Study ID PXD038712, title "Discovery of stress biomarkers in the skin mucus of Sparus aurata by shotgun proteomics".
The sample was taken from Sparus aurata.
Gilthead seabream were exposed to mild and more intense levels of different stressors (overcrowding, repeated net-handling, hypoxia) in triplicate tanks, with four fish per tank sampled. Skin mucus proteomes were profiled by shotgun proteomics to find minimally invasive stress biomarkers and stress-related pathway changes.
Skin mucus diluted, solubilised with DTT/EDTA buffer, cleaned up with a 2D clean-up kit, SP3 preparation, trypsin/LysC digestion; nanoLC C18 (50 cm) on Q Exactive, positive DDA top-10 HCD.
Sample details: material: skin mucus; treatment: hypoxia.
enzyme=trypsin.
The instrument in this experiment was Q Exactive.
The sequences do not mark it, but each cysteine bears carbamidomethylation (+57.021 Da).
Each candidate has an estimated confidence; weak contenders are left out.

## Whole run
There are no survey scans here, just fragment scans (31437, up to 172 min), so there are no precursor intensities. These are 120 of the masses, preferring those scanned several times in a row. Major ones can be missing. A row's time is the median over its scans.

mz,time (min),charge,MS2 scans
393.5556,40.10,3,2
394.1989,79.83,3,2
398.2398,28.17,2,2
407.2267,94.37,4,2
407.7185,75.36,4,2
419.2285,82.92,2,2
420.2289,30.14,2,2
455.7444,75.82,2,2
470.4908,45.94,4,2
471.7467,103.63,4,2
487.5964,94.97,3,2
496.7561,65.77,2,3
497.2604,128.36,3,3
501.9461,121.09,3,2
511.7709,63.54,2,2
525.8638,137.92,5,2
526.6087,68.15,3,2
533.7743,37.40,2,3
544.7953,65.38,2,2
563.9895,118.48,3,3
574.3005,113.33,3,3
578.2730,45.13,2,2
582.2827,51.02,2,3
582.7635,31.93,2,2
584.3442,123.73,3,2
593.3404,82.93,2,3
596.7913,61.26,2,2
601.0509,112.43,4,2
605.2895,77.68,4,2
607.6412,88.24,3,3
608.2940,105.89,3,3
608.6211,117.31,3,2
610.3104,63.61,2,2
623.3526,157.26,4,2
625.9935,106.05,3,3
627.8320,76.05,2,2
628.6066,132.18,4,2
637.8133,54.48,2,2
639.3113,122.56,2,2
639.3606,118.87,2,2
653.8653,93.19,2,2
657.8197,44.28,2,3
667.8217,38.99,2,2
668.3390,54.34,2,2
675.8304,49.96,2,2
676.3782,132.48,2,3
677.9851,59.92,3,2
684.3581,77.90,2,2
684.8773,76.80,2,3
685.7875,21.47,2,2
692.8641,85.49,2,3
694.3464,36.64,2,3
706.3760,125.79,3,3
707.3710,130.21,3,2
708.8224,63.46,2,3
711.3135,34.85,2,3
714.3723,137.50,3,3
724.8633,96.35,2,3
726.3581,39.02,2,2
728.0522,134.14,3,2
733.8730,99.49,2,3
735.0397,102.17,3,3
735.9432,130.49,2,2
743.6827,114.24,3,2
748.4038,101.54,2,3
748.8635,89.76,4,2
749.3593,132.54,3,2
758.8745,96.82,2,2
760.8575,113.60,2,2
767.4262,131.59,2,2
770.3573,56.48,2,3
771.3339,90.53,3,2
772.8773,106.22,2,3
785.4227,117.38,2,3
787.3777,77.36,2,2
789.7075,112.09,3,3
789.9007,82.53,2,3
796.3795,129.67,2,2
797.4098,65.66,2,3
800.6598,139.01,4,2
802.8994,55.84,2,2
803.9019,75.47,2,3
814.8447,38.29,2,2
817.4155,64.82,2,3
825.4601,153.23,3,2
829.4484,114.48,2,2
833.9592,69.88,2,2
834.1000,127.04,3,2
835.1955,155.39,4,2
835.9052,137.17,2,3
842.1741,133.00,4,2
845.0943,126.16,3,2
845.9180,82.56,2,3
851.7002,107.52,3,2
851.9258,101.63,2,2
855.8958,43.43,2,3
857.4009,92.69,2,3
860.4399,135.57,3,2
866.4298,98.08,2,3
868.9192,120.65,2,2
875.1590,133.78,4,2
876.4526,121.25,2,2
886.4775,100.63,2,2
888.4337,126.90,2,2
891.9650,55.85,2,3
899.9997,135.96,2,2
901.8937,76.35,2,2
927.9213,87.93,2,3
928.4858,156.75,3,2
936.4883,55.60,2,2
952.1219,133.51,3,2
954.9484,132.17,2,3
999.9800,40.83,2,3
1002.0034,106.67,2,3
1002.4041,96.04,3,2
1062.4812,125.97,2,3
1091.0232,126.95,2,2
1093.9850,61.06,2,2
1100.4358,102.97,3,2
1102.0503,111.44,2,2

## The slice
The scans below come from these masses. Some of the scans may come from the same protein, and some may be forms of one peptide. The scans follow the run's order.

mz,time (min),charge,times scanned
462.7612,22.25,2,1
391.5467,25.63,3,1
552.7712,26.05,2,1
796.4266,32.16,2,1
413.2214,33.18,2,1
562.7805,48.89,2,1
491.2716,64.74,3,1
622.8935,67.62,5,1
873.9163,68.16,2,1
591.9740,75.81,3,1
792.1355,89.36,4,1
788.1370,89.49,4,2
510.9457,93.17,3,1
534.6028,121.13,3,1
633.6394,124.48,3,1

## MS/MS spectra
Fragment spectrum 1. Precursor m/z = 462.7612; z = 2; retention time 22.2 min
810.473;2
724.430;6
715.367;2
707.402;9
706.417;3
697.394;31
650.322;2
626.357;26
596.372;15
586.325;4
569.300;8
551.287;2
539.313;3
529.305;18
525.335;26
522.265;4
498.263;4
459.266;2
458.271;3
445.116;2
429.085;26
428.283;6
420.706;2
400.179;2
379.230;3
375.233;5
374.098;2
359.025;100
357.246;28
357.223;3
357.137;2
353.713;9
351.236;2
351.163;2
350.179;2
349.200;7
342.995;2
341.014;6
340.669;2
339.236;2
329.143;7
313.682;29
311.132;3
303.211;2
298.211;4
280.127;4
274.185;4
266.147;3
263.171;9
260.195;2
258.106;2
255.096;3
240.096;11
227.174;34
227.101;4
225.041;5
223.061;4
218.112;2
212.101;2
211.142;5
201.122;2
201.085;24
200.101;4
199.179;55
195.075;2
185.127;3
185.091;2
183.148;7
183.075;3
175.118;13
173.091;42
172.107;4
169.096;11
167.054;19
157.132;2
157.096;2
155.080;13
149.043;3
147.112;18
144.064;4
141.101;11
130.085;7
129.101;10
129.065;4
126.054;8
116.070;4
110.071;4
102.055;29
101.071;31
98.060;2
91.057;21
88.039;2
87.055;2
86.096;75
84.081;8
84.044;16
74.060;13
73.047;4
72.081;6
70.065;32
Leading candidate: AEQAPAPIK [confident, 99%]
Protein: Kinectin 1 (KTN1, A0A671USY5)
Peak assignments:
imm(P)	70.07
imm(E-H2O)	84.04
imm(K-NH3)	84.08
imm(L/I)	86.10
imm(Q)	101.07
imm(E)	102.06
y1-H2O+	129.10
y1-NH3+	130.09
y1+	147.11
a2+	173.09
b2-H2O+	183.08
b2+	201.09
y2+	260.20
y5++	263.17
int(PAP)	266.15
b3-H2O+	311.13
b3+	329.14
y3-H2O+	339.24
y3+	357.25
int(PAPI)	379.23
b4+	400.18
y4+	428.28
y5+	525.34
y6+	596.37
y7-NH3+	707.40
y7+	724.43

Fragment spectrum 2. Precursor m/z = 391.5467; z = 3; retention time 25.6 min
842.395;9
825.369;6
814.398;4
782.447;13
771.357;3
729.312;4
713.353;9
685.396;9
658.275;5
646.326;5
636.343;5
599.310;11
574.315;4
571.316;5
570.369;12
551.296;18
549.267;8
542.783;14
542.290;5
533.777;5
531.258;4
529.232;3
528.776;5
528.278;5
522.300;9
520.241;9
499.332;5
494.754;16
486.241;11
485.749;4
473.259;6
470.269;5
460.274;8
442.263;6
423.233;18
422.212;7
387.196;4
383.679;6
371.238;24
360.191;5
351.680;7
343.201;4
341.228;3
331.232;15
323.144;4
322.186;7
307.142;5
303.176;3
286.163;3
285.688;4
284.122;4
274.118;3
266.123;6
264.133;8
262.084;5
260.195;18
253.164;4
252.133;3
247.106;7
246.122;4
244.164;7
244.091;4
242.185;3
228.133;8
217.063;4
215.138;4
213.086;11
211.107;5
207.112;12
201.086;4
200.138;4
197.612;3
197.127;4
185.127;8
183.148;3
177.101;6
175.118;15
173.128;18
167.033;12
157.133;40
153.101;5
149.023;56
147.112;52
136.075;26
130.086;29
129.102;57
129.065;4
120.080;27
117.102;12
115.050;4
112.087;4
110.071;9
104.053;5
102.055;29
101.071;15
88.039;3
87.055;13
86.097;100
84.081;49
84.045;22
Leading candidate: ALREENEALK [confident, 99%]
Protein: Kinectin 1 (KTN1, A0A671USY5)
Peak assignments:
imm(E-H2O)	84.05
imm(K-NH3)	84.08
imm(L/I)	86.10
imm(N)	87.06
imm(E)	102.06
imm(R-NH3)	112.09
y1-H2O+	129.10
y1-NH3+	130.09
y1+	147.11
a2+	157.13
b2+	185.13
y2-H2O+	242.19
y2+	260.20
y3+	331.23
b3+	341.23
y4-H2O+	442.26
y4+	460.27
b4+	470.27
y8-H2O++	485.75
y8-NH3++	486.24
y8++	494.75
int(LREE)	528.28
int(REEN)	529.23
y9-H2O++	542.29
y9-NH3++	542.78
y9++	551.30
a5+	571.32
y5+	574.32
b5+	599.31
b6+	713.35
a7+	814.40
b7-NH3+	825.37
b7+	842.40

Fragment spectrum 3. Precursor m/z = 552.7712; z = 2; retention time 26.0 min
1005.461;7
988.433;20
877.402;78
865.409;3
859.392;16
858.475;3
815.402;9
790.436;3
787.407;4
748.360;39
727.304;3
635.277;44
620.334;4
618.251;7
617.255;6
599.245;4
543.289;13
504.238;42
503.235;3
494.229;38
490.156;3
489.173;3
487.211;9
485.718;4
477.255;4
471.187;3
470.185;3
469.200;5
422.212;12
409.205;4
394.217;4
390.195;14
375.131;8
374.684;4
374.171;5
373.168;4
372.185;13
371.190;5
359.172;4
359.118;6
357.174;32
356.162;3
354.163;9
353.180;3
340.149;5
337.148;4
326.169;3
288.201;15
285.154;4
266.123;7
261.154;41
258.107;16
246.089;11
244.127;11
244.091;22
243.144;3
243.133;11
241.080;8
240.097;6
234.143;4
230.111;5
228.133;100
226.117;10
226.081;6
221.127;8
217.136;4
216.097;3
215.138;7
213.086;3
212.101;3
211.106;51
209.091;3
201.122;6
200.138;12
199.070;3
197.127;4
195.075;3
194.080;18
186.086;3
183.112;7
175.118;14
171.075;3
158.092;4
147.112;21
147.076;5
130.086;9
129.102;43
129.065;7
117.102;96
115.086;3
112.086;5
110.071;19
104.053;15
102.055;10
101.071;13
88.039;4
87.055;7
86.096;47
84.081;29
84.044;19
Leading candidate: VQELMNENK [confident, 99%]
Protein: Kinectin 1 (KTN1, A0A671USY5)
Peak assignments:
imm(E-H2O)	84.04
imm(K-NH3)	84.08
imm(L/I)	86.10
imm(N)	87.06
imm(Q)	101.07
imm(E)	102.06
imm(M)	104.05
y1-H2O+	129.10
y1-NH3+	130.09
y1+	147.11
a2+	200.14
b2-NH3+	211.11
int(EL-CO)	215.14
int(NE-CO)	216.10
int(NE-H2O)	226.08
b2+	228.13
int(QE-CO)	230.11
int(QE-H2O)	240.10
int(EL)	243.13
y2-H2O+	243.14
int(NE)	244.09
y2-NH3+	244.13
int(MN)	246.09
int(QE)	258.11
y2+	261.15
b3-NH3+	340.15
int(QEL-H2O)	353.18
int(ELM-H2O)	356.16
b3+	357.17
int(LMN)	359.17
int(QEL)	371.19
y3-H2O+	372.19
y3-NH3+	373.17
int(ELM)	374.17
y6++	374.68
int(MNE)	375.13
y3+	390.20
y4-NH3+	487.21
int(MNEN)	489.17
y8-H2O++	494.23
y8++	503.24
y4+	504.24
y5-NH3+	618.25
y5+	635.28
y6+	748.36
y7-H2O+	859.39
y7+	877.40
y8-NH3+	988.43
y8+	1005.46

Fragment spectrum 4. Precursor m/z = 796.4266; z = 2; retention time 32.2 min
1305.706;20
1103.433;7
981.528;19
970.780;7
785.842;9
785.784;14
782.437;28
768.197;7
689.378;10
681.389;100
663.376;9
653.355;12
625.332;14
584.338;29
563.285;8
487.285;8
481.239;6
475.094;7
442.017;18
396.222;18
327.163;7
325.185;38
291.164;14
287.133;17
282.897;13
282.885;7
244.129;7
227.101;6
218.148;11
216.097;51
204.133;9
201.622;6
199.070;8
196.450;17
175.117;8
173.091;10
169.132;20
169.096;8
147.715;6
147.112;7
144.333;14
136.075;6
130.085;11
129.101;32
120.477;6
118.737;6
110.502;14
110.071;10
Leading candidate: SQAPVQAQTPPPVSGK [confident, 99%]
Protein: Kinectin 1 (KTN1, A0A671USY5)
Peak assignments:
y1-H2O+	129.10
y1-NH3+	130.09
y1+	147.11
int(AP)	169.10
b2-NH3+	199.07
y2+	204.13
b2+	216.10
int(VSG)	244.13
b3+	287.13
y3+	291.16
int(PVQ)	325.19
int(QTP)	327.16
int(QAPV)	396.22
y5+	487.29
y6+	584.34
y13++	653.36
y7-H2O+	663.38
y7+	681.39
y8+	782.44
y10+	981.53
y13+	1305.71

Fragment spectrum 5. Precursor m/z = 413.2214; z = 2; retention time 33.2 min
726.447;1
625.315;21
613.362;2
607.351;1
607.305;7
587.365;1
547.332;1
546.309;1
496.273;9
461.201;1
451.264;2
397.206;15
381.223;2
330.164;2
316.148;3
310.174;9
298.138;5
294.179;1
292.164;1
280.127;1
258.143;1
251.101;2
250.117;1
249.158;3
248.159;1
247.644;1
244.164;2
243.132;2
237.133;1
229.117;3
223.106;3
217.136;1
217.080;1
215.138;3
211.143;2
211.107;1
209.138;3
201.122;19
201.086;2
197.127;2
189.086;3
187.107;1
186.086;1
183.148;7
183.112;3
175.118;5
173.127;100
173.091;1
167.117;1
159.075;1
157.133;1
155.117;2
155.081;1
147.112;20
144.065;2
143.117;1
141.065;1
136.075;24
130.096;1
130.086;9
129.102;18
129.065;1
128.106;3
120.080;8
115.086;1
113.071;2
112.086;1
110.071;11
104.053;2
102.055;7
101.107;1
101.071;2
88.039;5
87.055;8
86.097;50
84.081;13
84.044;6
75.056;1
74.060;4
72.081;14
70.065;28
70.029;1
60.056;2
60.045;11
Leading candidate: SLEVSYK [confident, 99%]
Protein: Kinectin 1 (KTN1, A0A671USY5)
Peak assignments:
a1+	60.05
imm(V)	72.08
imm(E-H2O)	84.04
imm(K-NH3)	84.08
imm(L/I)	86.10
imm(K)	101.11
imm(E)	102.06
y1-H2O+	129.10
y1-NH3+	130.09
imm(Y)	136.08
y1+	147.11
a2+	173.13
b2-H2O+	183.11
int(VS)	187.11
b2+	201.12
int(EV-H2O)	211.11
int(LE-CO)	215.14
int(SY-CO)	223.11
int(EV)	229.12
int(LE)	243.13
int(SY)	251.10
y2-H2O+	292.16
int(EVS-H2O)	298.14
y2+	310.17
int(EVS)	316.15
b3+	330.16
y3+	397.21
y4+	496.27
y5-H2O+	607.31
y5+	625.32

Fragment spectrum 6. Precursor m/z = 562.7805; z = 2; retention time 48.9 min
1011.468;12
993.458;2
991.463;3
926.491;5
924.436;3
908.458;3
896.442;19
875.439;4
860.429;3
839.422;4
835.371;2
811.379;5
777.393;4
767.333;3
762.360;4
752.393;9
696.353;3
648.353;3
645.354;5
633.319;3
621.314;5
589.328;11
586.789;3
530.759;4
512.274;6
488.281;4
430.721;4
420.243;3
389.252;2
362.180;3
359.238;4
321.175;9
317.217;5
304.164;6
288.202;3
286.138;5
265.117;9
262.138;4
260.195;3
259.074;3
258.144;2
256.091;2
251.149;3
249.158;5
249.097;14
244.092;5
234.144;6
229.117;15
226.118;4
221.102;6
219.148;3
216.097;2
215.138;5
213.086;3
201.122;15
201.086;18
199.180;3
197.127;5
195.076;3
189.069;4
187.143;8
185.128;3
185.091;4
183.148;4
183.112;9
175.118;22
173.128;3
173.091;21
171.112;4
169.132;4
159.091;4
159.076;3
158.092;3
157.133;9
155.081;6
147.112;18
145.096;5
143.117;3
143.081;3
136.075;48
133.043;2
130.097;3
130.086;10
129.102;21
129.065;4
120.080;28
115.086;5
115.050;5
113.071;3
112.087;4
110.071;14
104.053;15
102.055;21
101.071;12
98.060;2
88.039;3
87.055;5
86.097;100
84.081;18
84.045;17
Leading candidate: LDGSYTEAIR [confident, 99%]
Protein: Kinectin 1 (KTN1, A0A671USY5)
Peak assignments:
imm(E-H2O)	84.05
imm(L/I)	86.10
imm(D)	88.04
imm(E)	102.06
imm(R-NH3)	112.09
imm(Y)	136.08
y1-NH3+	158.09
y1+	175.12
a2+	201.12
b2+	229.12
a3+	258.14
b3+	286.14
y2+	288.20
y3+	359.24
y4+	488.28
y5+	589.33
y6+	752.39
y7+	839.42
y8+	896.44
y9-H2O+	993.46
y9+	1011.47

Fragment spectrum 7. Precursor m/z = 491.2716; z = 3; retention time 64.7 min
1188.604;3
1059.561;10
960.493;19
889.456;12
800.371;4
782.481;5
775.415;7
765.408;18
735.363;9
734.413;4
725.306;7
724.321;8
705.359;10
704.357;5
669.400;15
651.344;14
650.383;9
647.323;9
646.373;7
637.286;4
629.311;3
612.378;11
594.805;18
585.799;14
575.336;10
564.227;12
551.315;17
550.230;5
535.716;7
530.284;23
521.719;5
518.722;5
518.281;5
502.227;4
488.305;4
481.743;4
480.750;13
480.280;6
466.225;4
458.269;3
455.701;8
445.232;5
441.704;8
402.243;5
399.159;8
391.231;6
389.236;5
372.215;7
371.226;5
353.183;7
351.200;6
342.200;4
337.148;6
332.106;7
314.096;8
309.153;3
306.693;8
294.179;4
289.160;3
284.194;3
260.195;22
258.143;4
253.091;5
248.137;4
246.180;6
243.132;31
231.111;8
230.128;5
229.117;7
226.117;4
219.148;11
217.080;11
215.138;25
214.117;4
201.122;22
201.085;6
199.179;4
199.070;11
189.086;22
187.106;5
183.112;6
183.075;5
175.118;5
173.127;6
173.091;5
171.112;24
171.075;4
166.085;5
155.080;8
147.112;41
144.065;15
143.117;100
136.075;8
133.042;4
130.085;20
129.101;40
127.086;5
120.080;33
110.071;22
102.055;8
Leading candidate: GLIEVANKEEELK [confident, 99%]
Protein: Kinectin 1 (KTN1, A0A671USY5)
Peak assignments:
imm(E)	102.06
y1-H2O+	129.10
y1-NH3+	130.09
a2+	143.12
y1+	147.11
b2+	171.11
y2+	260.20
b3+	284.19
int(IEV)	342.20
y3-H2O+	371.23
y3-NH3+	372.22
y3+	389.24
y7++	445.23
y8++	480.75
y4+	518.28
y9++	530.28
y10-H2O++	585.80
y10++	594.81
y5-H2O+	629.31
y5+	647.32
y11++	651.34
y6+	775.42
y7+	889.46
y8+	960.49
y9+	1059.56
y10+	1188.60

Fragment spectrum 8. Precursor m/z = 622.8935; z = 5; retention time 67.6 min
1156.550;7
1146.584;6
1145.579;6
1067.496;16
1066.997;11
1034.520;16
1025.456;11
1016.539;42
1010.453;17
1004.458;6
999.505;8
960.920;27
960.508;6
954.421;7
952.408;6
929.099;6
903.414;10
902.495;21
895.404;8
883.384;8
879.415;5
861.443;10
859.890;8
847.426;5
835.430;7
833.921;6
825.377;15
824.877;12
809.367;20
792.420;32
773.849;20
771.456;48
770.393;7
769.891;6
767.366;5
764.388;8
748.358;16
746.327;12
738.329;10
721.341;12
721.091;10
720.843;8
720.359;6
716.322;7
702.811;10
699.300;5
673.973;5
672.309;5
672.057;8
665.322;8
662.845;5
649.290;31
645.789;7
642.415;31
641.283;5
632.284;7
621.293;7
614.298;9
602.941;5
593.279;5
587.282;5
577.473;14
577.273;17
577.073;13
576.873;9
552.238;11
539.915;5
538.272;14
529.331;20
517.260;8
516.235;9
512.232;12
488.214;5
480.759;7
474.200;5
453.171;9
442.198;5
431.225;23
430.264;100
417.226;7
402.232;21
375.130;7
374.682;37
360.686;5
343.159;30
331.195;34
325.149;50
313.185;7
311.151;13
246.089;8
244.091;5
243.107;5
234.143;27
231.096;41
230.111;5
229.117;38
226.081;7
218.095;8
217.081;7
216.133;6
Leading candidate: TEPVDEAHVLVDSTAAANHQAAHNDDAPSK [confident, 99%]
Protein: Kinectin 1 (KTN1, A0A671USY5)
Peak assignments:
y2-H2O+	216.13
b2+	231.10
y2+	234.14
y3-H2O+	313.19
y3+	331.20
y4+	402.23
y8++	442.20
int(DEAH)	453.17
int(PVDEA)	512.23
y15+++	516.24
y5+	517.26
y16+++	539.92
y28^5	576.87
y28^5 iso1	577.07
y28^5 iso2	577.27
y28^5 iso3	577.47
y6+	632.28
y12++	645.79
int(PVDEAH)	649.29
y20+++	673.97
y13++	702.81
y14++	738.33
y7+	746.33
y15++	773.85
y16++	809.37
y17++	859.89
y8+	883.38
y26+++	895.40
y18++	903.41
y19-NH3++	952.41
y9+	954.42
y19++	960.92
y20++	1010.45
y10+	1025.46
y21++	1067.00
y21++ iso1	1067.50

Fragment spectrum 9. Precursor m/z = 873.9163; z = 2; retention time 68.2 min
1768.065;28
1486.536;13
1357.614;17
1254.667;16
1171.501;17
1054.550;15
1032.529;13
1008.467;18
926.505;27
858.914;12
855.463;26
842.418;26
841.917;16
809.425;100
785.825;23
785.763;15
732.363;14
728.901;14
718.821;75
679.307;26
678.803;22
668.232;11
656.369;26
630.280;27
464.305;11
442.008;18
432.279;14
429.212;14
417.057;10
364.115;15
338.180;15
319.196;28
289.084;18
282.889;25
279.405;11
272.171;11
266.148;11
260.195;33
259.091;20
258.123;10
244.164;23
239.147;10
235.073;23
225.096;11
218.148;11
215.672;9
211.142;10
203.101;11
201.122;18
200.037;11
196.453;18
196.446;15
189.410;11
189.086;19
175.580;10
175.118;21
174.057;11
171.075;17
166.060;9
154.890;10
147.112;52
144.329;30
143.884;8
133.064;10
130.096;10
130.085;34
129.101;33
Leading candidate: SM(+15.99)EESLQAAQHSITAK [confident, 99%]
Protein: Kinectin 1 (KTN1, A0A671USY5)
Peak assignments:
y1-H2O+	129.10
y1-NH3+	130.09
y1+	147.11
b2-CH4SO+	171.08
y2-NH3+	201.12
y2+	218.15
b2+	235.07
y3+	319.20
int(HSI)	338.18
b3+	364.12
y4+	432.28
y6+	656.37
precursor-CH4SO++	841.92
precursor-CH4SO++ iso1	842.42
y8+	855.46
y9+	926.51
y10+	1054.55
y12+	1254.67

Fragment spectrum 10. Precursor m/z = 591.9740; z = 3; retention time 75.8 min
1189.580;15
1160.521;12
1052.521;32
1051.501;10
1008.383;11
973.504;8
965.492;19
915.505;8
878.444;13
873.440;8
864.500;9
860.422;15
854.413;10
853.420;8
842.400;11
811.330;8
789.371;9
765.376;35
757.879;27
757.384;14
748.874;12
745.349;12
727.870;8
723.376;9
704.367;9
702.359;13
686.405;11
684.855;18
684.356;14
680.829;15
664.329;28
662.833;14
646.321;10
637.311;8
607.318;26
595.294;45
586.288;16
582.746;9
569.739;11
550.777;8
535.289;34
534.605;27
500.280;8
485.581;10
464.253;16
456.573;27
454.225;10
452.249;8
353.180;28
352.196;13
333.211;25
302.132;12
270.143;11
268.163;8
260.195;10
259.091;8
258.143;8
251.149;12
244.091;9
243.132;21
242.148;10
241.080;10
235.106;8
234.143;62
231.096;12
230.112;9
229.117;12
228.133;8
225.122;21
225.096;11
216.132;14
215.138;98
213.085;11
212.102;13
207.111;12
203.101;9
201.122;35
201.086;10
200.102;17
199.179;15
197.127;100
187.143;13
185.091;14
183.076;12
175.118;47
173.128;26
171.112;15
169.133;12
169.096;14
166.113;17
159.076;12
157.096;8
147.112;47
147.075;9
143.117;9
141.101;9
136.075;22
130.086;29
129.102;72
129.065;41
Leading candidate: EIQTIHSSLTEAMVSK [confident, 99%]
Protein: Kinectin 1 (KTN1, A0A671USY5)
Peak assignments:
y1-H2O+	129.10
y1-NH3+	130.09
y1+	147.11
a2+	215.14
y2-H2O+	216.13
b2-H2O+	225.12
y2+	234.14
b2+	243.13
int(TEA)	302.13
y3+	333.21
int(TIH)	352.20
b3-H2O+	353.18
b4-H2O+	454.23
y4+	464.25
y5+	535.29
precursor-NH3+++	586.29
y11++	595.29
y6-H2O+	646.32
y6+	664.33
y13++	702.36
b6-H2O+	704.37
y14-H2O++	757.38
y14-NH3++	757.88
y7+	765.38
y9+	965.49
y10+	1052.52
y11+	1189.58

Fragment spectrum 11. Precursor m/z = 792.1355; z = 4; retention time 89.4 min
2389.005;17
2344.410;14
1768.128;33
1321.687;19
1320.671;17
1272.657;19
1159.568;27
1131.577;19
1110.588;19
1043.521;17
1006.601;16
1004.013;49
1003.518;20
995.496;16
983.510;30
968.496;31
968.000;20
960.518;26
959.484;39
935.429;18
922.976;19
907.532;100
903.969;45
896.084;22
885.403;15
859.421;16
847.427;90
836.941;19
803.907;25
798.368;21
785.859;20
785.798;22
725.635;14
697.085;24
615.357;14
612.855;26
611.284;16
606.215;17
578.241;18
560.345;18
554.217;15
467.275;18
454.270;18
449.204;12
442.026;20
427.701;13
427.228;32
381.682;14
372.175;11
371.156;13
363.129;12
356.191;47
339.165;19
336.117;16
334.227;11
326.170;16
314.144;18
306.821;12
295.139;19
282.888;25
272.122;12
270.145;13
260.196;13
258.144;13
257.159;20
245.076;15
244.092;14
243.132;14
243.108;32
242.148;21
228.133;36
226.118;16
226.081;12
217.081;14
Leading candidate: NLQAQNESM(+15.99)QAQISSQATHVSHIEEIQK [fairly confident, 90%]
Protein: Kinectin 1 (KTN1, A0A671USY5)
Peak assignments:
b2+	228.13
y2-H2O+	257.16
y2-NH3+	258.14
int(AQN)	314.14
b3-NH3+	339.17
b3+	356.19
int(SM(+15.99)Q)	363.13
int(IEE)	372.18
b4+	427.23
b7+	798.37
y14++	803.91
y15++	847.43
b8+	885.40
y16++	903.97
y17-NH3++	959.48
y17++	968.00
y17++ iso1	968.50
y8+	983.51
y18++	1003.52
y11+	1320.67

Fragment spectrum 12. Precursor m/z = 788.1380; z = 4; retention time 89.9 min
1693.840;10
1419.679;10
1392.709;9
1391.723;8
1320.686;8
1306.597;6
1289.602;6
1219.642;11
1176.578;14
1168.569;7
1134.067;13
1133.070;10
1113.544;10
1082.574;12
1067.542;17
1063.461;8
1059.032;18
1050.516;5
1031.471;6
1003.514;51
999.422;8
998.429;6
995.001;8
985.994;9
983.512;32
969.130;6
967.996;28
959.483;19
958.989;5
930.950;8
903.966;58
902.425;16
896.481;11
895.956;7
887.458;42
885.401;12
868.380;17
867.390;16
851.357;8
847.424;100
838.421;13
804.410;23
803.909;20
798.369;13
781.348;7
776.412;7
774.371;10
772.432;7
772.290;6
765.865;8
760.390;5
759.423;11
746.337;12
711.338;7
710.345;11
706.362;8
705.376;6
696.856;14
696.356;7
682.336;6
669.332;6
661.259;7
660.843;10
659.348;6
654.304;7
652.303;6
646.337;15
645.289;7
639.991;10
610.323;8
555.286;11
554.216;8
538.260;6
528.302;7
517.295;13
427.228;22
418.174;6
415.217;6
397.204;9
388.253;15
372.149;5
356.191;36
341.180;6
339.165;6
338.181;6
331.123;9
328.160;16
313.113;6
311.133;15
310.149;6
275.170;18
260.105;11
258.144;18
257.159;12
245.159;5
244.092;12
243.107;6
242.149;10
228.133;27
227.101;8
Compared with scan 11, this peptide measures about 15.99 Da lighter. The peaks in common include that scan's b8+, y8+, y11+, y14++, y15++, y16++, y17++ and y18++.
Leading candidate: NLQAQNESMQAQISSQATHVSHIEEIQK [confident, 99%]
Protein: Kinectin 1 (KTN1, A0A671USY5)
Peak assignments:
b2+	228.13
int(LQ)	242.15
int(QN)	243.11
int(NE)	244.09
y2-H2O+	257.16
y2-NH3+	258.14
int(MQ)	260.11
y2+	275.17
int(ATH)	310.15
int(NES-H2O)	313.11
int(QAQ)	328.16
int(NES)	331.12
b3-H2O+	338.18
b3-NH3+	339.17
b3+	356.19
int(QNE)	372.15
y3+	388.25
int(SMQA)	418.17
b4+	427.23
y4+	517.30
b5-NH3+	538.26
b5+	555.29
y10++	610.32
y5+	646.34
b6-NH3+	652.30
y11++	660.84
b6+	669.33
y6+	759.42
y13++	760.39
b7-NH3+	781.35
b7+	798.37
y14++	803.91
y14++ iso1	804.41
y15-H2O++	838.42
y15++	847.42
b8-H2O+	867.39
b8-NH3+	868.38
b8+	885.40
y7+	896.48
y16++	903.97
y17-H2O++	958.99
y17-NH3++	959.48
y17++	968.00
y8+	983.51
y18-NH3++	995.00
b9-H2O+	998.43
b9-NH3+	999.42
y18++	1003.51
y19-NH3++	1059.03
y19++	1067.54
y9+	1082.57
y20++	1133.07
y21++	1176.58
y10+	1219.64
y23-NH3++	1289.60
y11+	1320.69
y12+	1391.72
y15+	1693.84

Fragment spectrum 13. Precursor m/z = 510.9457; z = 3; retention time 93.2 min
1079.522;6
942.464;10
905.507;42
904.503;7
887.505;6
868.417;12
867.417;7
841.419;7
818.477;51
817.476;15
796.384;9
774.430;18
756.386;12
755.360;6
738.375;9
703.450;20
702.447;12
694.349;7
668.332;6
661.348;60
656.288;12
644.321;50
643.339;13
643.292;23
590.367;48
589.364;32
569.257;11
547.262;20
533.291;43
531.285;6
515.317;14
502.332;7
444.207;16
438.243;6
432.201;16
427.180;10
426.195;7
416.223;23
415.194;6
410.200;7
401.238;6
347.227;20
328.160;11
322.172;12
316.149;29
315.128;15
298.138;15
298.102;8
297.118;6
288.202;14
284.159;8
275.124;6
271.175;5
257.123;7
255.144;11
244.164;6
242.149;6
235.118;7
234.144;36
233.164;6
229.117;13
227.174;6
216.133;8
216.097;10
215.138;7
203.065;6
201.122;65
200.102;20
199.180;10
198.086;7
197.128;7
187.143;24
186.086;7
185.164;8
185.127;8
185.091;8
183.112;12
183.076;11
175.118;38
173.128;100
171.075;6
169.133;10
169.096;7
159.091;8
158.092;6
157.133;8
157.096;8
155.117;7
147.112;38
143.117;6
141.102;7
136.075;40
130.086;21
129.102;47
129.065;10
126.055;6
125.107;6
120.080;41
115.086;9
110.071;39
Leading candidate: AQQSLDLIQGELSK via the M+1 peak [confident, 99%]
Protein: Kinectin 1 (KTN1, A0A671USY5)
Peak assignments:
y1-H2O+	129.10
y1-NH3+	130.09
y1+	147.11
b2-NH3+	183.08
b2+	200.10
y2-H2O+	216.13
y2+	234.14
int(QGE-H2O)	297.12
int(SLD-H2O)	298.14
int(QGE)	315.13
int(SLD)	316.15
y6-H2O++	322.17
b3+	328.16
y3+	347.23
b4+	415.19
int(QSLD)	444.21
y5+	533.29
y6-H2O+	643.34
y6-NH3+	644.32
y6+	661.35
b7-H2O+	738.38
b7+	756.39
y7+	774.43

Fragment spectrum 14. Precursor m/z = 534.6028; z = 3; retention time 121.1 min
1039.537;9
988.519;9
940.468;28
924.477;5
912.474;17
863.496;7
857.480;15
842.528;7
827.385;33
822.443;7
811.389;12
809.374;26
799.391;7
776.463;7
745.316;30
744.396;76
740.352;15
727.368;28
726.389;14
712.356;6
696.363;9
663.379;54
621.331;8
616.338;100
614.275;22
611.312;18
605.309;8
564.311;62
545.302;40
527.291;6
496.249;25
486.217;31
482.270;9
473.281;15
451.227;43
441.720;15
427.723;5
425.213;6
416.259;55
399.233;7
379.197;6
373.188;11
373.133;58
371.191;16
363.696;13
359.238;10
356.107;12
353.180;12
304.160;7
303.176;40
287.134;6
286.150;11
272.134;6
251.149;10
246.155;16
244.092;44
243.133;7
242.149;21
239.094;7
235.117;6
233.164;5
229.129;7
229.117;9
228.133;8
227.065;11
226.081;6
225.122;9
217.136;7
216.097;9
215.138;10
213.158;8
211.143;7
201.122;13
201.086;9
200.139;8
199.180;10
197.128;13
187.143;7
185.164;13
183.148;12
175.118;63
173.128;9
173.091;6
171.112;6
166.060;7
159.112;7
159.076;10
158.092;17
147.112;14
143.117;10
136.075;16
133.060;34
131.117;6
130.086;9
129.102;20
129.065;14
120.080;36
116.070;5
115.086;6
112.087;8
Leading candidate: DQEIQMLQAELGAR [confident, 99%]
Protein: Kinectin 1 (KTN1, A0A671USY5)
Peak assignments:
imm(R-NH3)	112.09
int(GA)	129.07
int(LG-CO)	143.12
y1-NH3+	158.09
int(LG)	171.11
int(AE-CO)	173.09
y1+	175.12
int(AE)	201.09
int(EI-CO)	215.14
a2+	216.10
int(EI-H2O)	225.12
b2-H2O+	226.08
b2-NH3+	227.07
y2-NH3+	229.13
int(IQ)	242.15
int(EI)	243.13
b2+	244.09
y2+	246.16
y3-NH3+	286.15
y3+	303.18
int(QEI-H2O)	353.18
b3-NH3+	356.11
y7-H2O++	363.70
int(QEI)	371.19
b3+	373.13
int(IQM)	373.19
y4-NH3+	399.23
y4+	416.26
b4+	486.22
y5-H2O+	527.29
y5+	545.30
b5+	614.28
y6+	616.34
y7-H2O+	726.39
y7-NH3+	727.37
y7+	744.40
b6+	745.32
y8+	857.48
y9+	988.52
Probable co-eluting peptide: DRPIEESLVLFER, 3+, precursor 534.95. Ions: b2+ 272.13, y2+ 304.16, y3+ 451.23, b4+ 482.27, y4+ 564.31, b5+ 611.31, y5+ 663.38, b6+ 740.35, y6+ 776.46, b7+ 827.39, y7+ 863.50, b8+ 940.47, b9+ 1039.54

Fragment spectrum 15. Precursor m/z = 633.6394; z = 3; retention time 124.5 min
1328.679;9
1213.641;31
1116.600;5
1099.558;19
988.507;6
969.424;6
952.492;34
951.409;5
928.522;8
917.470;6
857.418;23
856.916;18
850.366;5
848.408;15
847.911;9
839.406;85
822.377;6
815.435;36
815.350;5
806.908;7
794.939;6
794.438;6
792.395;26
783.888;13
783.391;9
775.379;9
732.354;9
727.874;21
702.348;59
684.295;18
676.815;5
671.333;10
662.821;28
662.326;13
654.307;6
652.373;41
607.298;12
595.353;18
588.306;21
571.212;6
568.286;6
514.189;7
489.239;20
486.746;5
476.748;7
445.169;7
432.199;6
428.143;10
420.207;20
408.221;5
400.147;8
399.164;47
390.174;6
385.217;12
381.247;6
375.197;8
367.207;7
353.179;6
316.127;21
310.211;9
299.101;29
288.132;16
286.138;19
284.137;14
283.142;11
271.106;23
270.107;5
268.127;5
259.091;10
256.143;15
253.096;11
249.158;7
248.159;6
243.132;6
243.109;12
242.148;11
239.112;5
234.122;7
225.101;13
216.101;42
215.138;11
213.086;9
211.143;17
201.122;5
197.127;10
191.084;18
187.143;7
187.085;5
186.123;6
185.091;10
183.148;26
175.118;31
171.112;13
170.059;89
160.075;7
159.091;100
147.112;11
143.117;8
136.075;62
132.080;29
Leading candidate: WEELQNFLHNVNAER [fairly confident, 90%]
Protein: Kinectin 1 (KTN1, A0A671USY5)
Peak assignments:
imm(W)	159.09
y1+	175.12
a2+	288.13
b2+	316.13
y3+	375.20
int(QNF)	390.17
y7++	420.21
b3+	445.17
y8++	476.75
y4+	489.24
y5+	588.31
y10++	607.30
y11-H2O++	662.33
y11-NH3++	662.82
y11++	671.33
y6+	702.35
y12++	727.87
y13-H2O++	783.39
y13-NH3++	783.89
y13++	792.40
y7-NH3+	822.38
y7+	839.41
y14-H2O++	847.91
y14-NH3++	848.41
y14++	856.92
y14++ iso1	857.42
y8+	952.49
y9+	1099.56

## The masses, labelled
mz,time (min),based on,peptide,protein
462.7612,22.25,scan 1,AEQAPAPIK,KTN1
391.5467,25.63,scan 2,ALREENEALK,KTN1
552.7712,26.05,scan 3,VQELMNENK,KTN1
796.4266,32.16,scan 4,SQAPVQAQTPPPVSGK,KTN1
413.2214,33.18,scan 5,SLEVSYK,KTN1
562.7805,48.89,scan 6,LDGSYTEAIR,KTN1
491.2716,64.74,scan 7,GLIEVANKEEELK,KTN1
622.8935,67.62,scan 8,TEPVDEAHVLVDSTAAANHQAAHNDDAPSK,KTN1
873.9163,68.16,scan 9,SM(+15.99)EESLQAAQHSITAK,KTN1
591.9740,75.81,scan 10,EIQTIHSSLTEAMVSK,KTN1
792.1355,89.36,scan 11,NLQAQNESM(+15.99)QAQISSQATHVSHIEEIQK,KTN1
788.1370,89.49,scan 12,NLQAQNESMQAQISSQATHVSHIEEIQK,KTN1
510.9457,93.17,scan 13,AQQSLDLIQGELSK via the M+1 peak,KTN1
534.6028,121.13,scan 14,DQEIQMLQAELGAR,KTN1
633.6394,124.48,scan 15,WEELQNFLHNVNAER,KTN1

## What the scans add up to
- Scans 1, 2, 3, 4, 5, 6, 7, 8, 9, 10, 11, 12, 13, 14 and 15: 14 peptides of Kinectin 1 (KTN1, A0A671USY5). These scans cover residues 203-218, 239-247, 280-309, 518-524, 541-555, 582-597, 624-660, 745-767, 803-818, 866-879, 1120-1129 and 1165-1178 of its 1242 residues.